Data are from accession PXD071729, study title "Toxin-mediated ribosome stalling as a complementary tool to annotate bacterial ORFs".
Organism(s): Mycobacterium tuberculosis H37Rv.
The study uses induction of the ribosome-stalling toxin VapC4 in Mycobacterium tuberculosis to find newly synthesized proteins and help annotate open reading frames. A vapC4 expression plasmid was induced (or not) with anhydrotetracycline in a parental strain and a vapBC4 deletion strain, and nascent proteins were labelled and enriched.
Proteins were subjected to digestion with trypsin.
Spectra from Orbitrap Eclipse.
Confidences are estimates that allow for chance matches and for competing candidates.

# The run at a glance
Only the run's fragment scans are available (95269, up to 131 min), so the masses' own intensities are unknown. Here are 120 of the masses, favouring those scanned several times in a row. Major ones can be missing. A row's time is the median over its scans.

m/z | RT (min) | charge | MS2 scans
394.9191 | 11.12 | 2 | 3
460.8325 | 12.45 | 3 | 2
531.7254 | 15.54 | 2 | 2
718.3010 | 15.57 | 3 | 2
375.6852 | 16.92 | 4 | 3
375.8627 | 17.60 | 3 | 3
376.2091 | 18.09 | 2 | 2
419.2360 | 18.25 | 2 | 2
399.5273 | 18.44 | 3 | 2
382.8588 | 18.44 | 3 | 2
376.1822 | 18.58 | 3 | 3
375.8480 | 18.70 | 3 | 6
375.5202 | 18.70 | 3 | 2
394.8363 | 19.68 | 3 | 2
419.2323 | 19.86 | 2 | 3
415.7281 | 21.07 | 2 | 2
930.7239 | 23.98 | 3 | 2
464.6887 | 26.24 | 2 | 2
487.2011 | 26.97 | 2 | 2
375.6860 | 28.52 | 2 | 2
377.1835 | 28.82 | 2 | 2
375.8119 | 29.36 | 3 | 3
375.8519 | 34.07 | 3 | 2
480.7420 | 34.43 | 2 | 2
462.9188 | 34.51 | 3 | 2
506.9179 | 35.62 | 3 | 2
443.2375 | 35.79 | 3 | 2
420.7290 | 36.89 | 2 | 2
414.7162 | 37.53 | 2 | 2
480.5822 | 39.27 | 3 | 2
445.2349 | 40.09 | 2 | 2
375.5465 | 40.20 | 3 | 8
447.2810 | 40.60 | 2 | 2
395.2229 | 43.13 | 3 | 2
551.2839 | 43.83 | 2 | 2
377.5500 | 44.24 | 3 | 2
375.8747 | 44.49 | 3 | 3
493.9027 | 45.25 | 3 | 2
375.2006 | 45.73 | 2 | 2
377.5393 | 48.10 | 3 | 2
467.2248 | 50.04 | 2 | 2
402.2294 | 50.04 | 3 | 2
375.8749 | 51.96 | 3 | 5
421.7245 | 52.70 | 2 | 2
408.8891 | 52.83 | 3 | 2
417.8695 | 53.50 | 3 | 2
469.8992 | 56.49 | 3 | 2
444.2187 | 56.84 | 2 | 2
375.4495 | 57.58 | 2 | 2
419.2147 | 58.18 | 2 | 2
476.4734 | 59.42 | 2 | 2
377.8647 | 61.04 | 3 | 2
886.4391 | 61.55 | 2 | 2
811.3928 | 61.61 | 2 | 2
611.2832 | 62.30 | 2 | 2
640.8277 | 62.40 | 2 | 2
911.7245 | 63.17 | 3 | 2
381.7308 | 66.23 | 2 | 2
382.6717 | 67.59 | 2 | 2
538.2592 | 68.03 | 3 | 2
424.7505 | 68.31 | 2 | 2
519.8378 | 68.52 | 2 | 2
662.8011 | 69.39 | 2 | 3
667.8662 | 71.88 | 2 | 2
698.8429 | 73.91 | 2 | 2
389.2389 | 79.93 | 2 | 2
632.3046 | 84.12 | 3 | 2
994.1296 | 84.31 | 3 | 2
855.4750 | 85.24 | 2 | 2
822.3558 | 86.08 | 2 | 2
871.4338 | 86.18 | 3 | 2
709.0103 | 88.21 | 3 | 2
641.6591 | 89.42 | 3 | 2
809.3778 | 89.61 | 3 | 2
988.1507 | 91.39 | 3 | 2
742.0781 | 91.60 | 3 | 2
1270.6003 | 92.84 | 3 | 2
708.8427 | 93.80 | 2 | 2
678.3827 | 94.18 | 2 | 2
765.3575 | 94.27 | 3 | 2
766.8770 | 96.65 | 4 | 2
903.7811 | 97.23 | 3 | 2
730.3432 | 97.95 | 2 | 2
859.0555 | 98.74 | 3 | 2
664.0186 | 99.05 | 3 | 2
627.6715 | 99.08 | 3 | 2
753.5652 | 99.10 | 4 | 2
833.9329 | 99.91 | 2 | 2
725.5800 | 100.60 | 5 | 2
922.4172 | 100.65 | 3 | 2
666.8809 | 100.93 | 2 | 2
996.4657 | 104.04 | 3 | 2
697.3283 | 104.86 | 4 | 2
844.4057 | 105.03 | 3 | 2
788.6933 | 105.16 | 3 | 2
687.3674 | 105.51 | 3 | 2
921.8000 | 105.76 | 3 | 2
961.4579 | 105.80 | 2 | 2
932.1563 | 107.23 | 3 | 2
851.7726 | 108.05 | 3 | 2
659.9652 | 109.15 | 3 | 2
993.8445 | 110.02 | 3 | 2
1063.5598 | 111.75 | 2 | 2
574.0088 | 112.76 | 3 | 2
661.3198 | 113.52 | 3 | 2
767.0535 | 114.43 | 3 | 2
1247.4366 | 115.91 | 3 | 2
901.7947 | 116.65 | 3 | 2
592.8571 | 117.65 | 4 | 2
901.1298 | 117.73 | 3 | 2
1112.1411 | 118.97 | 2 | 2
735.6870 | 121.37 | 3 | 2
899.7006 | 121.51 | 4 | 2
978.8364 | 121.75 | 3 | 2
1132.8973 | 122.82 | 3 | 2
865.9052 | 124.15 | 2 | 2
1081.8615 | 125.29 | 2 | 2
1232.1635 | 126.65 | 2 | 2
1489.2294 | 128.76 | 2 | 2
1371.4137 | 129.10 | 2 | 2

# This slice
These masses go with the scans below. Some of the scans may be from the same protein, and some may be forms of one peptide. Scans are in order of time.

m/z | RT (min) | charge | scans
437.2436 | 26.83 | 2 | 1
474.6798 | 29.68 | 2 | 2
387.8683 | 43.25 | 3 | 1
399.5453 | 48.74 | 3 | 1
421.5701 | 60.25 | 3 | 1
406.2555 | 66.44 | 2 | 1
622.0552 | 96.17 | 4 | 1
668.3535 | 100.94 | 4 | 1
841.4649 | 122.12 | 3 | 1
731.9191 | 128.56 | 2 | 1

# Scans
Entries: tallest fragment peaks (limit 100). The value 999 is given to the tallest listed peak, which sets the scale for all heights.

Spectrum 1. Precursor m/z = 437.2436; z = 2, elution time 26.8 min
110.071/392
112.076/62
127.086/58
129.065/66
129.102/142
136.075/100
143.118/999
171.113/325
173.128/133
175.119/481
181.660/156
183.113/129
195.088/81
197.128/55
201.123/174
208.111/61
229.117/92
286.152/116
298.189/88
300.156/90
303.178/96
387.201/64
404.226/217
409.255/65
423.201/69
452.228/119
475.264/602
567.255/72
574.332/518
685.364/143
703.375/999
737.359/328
Top candidate: AVEVATQR (firm, 99%)
Protein: Bifunctional aminodeoxychorismate lyase / D-amino acid transaminase (Rv0812, Q79FW0)
Peak assignments: 143.118 [a2] | 703.375 [y6] | 475.264 [y4] | 574.332 [y5] | 175.119 [y1] | 171.113 [b2] | 404.226 [y3] | 201.123 [int(VE-CO)] | 685.364 [y6-H2O] | 286.152 [y2-NH3] | 303.178 [y2] | 229.117 [int(VE)] | 300.156 [b3] | 387.201 [y3-NH3]

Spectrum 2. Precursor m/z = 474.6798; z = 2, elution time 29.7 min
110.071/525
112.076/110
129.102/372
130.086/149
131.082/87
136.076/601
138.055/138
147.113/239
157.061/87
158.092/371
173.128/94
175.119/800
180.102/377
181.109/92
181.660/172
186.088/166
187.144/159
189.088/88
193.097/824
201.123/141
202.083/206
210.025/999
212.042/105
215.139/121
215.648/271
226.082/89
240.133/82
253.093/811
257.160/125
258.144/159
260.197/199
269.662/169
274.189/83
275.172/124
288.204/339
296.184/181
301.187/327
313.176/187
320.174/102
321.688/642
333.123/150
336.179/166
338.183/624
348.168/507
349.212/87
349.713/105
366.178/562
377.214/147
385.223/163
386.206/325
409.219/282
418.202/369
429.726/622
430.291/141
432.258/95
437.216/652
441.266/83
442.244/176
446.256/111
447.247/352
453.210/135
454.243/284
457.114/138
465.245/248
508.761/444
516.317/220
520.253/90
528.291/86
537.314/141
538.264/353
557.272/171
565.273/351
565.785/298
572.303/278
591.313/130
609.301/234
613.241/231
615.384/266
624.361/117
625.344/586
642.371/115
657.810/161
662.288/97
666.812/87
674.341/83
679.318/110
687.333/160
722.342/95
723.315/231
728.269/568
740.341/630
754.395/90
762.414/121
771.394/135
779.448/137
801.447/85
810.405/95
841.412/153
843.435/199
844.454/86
Top candidate: GYDC[+57.0215]DYR (firm, 99%)
Protein: Bifunctional aminodeoxychorismate lyase / D-amino acid transaminase (Rv0812, Q79FW0)
Peak assignments: 193.097 [a2] | 175.119 [y1] | 338.183 [y2] | 136.076 [imm. Y] | 728.269 [y5] | 158.092 [y1-NH3] | 613.241 [y4] | 453.210 [y3] | 320.174 [y2-H2O]
Probably mixed in: NAM[+15.9949]VLQQK, charge 2, m/z 474.25; its peaks: 147.113 [y1] | 186.088 [b2] | 275.172 [y2] | 333.123 [b3] | 516.317 [y4] | 615.384 [y5] | 762.414 [y6]

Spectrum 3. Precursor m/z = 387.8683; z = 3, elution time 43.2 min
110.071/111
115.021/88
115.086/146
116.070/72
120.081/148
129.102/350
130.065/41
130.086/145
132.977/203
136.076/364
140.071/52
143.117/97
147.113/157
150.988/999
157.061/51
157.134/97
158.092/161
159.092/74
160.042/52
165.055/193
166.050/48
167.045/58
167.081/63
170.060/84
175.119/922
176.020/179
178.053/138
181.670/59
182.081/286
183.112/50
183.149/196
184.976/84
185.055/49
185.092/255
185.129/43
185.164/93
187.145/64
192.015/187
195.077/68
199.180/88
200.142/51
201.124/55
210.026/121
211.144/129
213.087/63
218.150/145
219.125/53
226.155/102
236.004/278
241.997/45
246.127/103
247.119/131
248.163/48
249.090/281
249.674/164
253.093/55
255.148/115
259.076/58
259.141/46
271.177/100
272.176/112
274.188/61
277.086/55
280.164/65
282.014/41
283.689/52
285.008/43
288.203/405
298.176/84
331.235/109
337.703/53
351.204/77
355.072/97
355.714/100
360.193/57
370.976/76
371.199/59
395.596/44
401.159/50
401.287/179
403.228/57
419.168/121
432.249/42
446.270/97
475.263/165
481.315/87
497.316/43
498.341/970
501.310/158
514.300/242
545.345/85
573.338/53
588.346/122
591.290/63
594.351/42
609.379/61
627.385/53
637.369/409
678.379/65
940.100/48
Top candidate: unknown

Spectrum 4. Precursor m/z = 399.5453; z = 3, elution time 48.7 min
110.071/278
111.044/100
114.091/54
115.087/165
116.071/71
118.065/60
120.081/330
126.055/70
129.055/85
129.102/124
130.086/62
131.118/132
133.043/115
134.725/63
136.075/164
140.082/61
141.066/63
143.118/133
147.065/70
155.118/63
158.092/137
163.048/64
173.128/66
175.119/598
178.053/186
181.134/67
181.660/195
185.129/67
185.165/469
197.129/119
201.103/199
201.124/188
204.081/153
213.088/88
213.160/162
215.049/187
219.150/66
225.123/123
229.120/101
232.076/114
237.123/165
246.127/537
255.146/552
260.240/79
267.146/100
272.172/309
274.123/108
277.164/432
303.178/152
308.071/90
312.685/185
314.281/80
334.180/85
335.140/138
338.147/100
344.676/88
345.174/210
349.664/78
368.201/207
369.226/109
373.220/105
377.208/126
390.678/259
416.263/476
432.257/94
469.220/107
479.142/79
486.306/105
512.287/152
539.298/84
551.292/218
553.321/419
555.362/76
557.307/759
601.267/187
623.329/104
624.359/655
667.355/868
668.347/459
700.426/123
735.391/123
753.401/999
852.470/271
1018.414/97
Top candidate: AC[+57.0215]LVEAHLQR (firm, 99%)
Protein: Bifunctional aminodeoxychorismate lyase / D-amino acid transaminase (Rv0812, Q79FW0)
Peak assignments: 753.401 [y6] | 624.359 [y5] | 175.119 [y1] | 416.263 [y3] | 277.164 [y4(2+)] | 553.321 [y4] | 110.071 [imm. H] | 852.470 [y7] | 368.201 [y6-H2O(2+)] | 312.685 [y5(2+)] | 204.081 [a2] | 303.178 [y2] | 158.092 [y1-NH3] | 377.208 [y6(2+)] | 735.391 [y6-H2O] | 133.043 [imm. C(cam)] | 232.076 [b2] | 338.147 [int(EAH)]

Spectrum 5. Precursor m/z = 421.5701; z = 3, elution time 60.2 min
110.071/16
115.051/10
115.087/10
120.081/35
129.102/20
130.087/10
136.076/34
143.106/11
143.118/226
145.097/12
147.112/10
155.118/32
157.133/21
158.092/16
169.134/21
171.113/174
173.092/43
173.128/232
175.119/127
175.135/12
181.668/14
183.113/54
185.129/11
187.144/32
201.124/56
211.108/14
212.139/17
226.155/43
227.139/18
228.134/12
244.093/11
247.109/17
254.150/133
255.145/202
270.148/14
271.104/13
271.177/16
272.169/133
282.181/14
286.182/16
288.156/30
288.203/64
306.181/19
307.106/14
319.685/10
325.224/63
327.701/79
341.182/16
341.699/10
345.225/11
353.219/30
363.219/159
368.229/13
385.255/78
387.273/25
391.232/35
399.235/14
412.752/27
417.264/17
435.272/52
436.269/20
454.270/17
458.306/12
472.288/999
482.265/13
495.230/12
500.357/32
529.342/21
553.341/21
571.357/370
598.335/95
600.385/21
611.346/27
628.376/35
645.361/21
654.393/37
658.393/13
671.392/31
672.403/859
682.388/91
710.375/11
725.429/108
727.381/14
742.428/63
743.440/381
Top candidate: AHQTGPAAALLGR (good, 85%)
Protein: Probable respiratory nitrate reductase (Delta chain) NarJ (narJ, O06561)
Peak assignments: 175.119 [y1] | 327.701 [y7-NH3(2+)] | 654.393 [y7-NH3] | 529.342 [y5] | 600.385 [y6] | 158.092 [y1-NH3] | 110.071 [imm. H] | 495.230 [b5] | 458.306 [y4] | 345.225 [y3]
Probably mixed in: VATVSLPR, charge 2, m/z 421.76; its peaks: 171.113 [b2] | 272.169 [y2] | 385.255 [y3] | 472.288 [y4] | 571.357 [y5] | 672.403 [y6] | 743.440 [y7]

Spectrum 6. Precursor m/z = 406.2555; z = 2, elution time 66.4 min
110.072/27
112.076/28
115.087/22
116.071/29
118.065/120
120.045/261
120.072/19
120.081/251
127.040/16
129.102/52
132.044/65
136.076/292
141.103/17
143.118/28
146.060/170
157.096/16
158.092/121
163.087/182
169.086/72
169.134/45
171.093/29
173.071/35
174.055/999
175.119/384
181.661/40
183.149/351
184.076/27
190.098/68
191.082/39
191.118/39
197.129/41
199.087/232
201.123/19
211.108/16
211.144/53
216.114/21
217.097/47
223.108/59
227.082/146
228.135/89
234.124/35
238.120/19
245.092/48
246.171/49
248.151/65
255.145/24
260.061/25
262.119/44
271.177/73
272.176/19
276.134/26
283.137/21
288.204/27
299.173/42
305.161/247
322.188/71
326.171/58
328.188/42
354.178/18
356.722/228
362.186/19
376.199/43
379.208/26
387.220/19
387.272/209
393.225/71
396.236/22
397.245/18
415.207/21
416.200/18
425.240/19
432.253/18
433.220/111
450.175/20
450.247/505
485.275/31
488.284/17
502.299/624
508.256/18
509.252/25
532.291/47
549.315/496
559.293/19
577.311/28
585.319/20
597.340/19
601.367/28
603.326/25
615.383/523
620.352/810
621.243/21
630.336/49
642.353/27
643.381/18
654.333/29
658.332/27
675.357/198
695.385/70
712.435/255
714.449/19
Top candidate: VPIDVLR (firm, 99%)
Protein: Probable respiratory nitrate reductase (Delta chain) NarJ (narJ, O06561)
Peak assignments: 502.299 [y4] | 615.383 [y5] | 175.119 [y1] | 712.435 [y6] | 356.722 [y6(2+)] | 387.272 [y3] | 158.092 [y1-NH3] | 271.177 [y2-NH3] | 326.171 [int(PID)] | 169.134 [a2] | 328.188 [int(IDV)] | 197.129 [b2] | 485.275 [y4-NH3] | 288.204 [y2] | 425.240 [b4] | 397.245 [a4]

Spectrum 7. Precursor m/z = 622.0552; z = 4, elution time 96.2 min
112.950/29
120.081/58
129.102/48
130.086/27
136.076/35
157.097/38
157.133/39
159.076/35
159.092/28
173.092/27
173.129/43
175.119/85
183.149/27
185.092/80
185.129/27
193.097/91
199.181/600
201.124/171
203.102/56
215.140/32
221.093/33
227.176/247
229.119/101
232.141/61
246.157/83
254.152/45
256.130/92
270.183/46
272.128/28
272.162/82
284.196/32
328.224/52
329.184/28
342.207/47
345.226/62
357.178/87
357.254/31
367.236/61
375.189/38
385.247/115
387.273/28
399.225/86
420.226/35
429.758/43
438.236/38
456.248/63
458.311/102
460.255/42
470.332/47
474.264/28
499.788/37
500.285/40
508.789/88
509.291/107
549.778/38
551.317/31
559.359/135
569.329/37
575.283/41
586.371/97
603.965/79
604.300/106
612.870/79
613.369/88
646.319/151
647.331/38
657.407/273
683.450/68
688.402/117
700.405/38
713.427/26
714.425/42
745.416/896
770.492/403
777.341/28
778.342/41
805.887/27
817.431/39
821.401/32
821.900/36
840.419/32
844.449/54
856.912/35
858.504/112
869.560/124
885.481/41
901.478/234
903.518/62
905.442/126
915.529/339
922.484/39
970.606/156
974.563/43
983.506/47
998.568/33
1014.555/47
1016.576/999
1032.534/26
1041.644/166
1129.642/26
Top candidate: GYAPSSIPADGSYHVGALMHDALR (good, 90%)
Protein: Probable epoxide hydrolase EphC (Epoxide hydratase) (ephC, O06576)
Peak assignments: 905.442 [y17(2+)] | 604.300 [y17(3+)+i] | 193.097 [a2] | 175.119 [y1] | 603.965 [y17(3+)] | 983.506 [y9] | 821.900 [y15(2+)+i] | 136.076 [imm. Y] | 856.912 [y16(2+)] | 221.093 [b2] | 821.401 [y15(2+)] | 474.264 [y4]
Probably mixed in: LITGIGETLLGR, charge 2, m/z 621.88; its peaks: 227.176 [b2] | 232.141 [y2] | 328.224 [b3] | 345.226 [y3] | 385.247 [b4] | 458.311 [y4] | 559.359 [y5] | 688.402 [y6] | 858.504 [y8] | 915.529 [y9] | 1016.576 [y10]

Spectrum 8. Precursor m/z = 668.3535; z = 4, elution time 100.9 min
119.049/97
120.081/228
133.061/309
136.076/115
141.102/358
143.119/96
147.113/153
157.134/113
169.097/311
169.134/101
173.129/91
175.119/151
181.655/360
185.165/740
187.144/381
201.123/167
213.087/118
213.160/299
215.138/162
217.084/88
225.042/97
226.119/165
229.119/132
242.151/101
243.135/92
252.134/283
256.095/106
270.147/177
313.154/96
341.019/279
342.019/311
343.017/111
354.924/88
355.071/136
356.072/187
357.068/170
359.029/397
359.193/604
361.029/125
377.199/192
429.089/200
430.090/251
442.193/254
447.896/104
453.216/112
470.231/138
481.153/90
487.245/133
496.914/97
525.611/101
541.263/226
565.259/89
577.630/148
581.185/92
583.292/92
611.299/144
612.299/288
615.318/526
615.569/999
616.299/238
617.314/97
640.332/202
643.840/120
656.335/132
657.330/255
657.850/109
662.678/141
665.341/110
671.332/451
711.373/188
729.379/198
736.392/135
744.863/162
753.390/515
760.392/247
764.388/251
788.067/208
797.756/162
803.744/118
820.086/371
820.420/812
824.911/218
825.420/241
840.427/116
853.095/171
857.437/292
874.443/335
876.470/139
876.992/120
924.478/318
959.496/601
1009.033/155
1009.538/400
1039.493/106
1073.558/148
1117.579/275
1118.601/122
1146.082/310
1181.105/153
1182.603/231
Top candidate: VLPAGSEVAVVEHAGHFLQLEQPDK (firm, 99%)
Protein: Probable epoxide hydrolase EphC (Epoxide hydratase) (ephC, O06576)
Peak assignments: 615.569 [y23(4+)+i] | 820.420 [y23(3+)+i] | 185.165 [a2] | 359.193 [y3] | 959.496 [y17(2+)] | 615.318 [y23(4+)] | 820.086 [y23(3+)] | 874.443 [y15(2+)] | 213.160 [b2] | 857.437 [y7] | 1117.579 [y9] | 442.193 [int(PAGSE)] | 760.392 [y13(2+)] | 616.299 [y5] | 120.081 [imm. F] | 541.263 [int(PAGSEV)] | 824.911 [y14(2+)] | 729.379 [y6] | 711.373 [y6-H2O] | 226.119 [int(PAG)] | 1009.033 [y18(2+)] | 1181.105 [y22(2+)] | 147.113 [y1] | 1073.558 [y19(2+)] | 470.231 [y4-NH3] | 487.245 [y4] | 656.335 [y11(2+)] | 313.154 [int(PAGS)] | 583.292 [y15(3+)]

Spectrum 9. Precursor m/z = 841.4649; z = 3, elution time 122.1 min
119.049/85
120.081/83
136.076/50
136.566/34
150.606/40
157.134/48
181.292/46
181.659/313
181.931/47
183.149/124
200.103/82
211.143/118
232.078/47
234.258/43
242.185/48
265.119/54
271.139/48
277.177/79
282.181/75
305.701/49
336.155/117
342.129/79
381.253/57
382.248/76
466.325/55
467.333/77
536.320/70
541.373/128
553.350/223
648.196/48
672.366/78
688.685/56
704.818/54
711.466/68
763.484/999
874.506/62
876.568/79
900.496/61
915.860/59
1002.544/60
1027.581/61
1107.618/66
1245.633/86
Top candidate: TYAVLAALQAGDAVAC[+57.0215]AIPLPPIAR (good, 90%)
Protein: Conserved protein (Rv1489, L7N692)
Peak assignments: 763.484 [y7] | 553.350 [y5] | 183.149 [int(IP-CO)] | 211.143 [int(IP)] | 336.155 [b3] | 1245.633 [b13] | 200.103 [int(QA)] | 277.177 [y5(2+)] | 876.568 [y8] | 672.366 [b7-H2O] | 382.248 [y7(2+)] | 282.181 [int(AIP)] | 536.320 [y5-NH3] | 1107.618 [y10] | 1002.544 [b10] | 265.119 [b2] | 136.076 [imm. Y]

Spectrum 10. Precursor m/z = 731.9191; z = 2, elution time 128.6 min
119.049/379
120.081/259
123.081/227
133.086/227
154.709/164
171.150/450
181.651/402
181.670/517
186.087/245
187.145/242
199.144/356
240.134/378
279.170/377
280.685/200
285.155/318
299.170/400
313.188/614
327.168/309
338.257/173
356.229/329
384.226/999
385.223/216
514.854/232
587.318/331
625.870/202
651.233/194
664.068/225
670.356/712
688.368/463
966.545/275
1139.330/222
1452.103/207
Top candidate: VVNAIPAASFLTLF (fair, 80%)
Protein: Conserved protein (Rv1489, L7N692), if the peptide is right
Peak assignments: 384.226 [b4] | 313.188 [b3] | 171.150 [a2] | 299.170 [int(NAI)] | 240.134 [int(PAA)] | 279.170 [y2] | 199.144 [b2] | 587.318 [int(PAASFL)] | 356.229 [a4] | 285.155 [int(VNA)] | 327.168 [int(PAAS)] | 966.545 [y9] | 120.081 [imm. F]

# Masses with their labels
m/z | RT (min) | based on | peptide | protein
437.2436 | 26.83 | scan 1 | AVEVATQR | Rv0812
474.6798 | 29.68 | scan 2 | GYDC[+57.0215]DYR | Rv0812
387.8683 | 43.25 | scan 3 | unassigned | -
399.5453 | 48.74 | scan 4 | AC[+57.0215]LVEAHLQR | Rv0812
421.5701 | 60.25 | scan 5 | AHQTGPAAALLGR | narJ
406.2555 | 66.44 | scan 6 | VPIDVLR | narJ
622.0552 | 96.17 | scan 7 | GYAPSSIPADGSYHVGALMHDALR | ephC
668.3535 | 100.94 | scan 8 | VLPAGSEVAVVEHAGHFLQLEQPDK | ephC
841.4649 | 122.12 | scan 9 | TYAVLAALQAGDAVAC[+57.0215]AIPLPPIAR | Conserved protein (L7N692)
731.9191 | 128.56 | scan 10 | VVNAIPAASFLTLF (uncertain) | Conserved protein (L7N692), if the peptide is right

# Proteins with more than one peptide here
- Scans 1, 2 and 4: 3 peptides of Bifunctional aminodeoxychorismate lyase / D-amino acid transaminase (Rv0812, Q79FW0). These scans cover residues 41-50, 71-78 and 229-235 of its 289 residues.
- Scans 5 and 6: 2 peptides of Probable respiratory nitrate reductase (Delta chain) NarJ (narJ, O06561). These scans cover residues 28-40 and 133-139 of its 201 residues.
- Scans 7 and 8: 2 peptides of Probable epoxide hydrolase EphC (Epoxide hydratase) (ephC, O06576). These scans cover residues 78-101 and 279-303 of its 316 residues.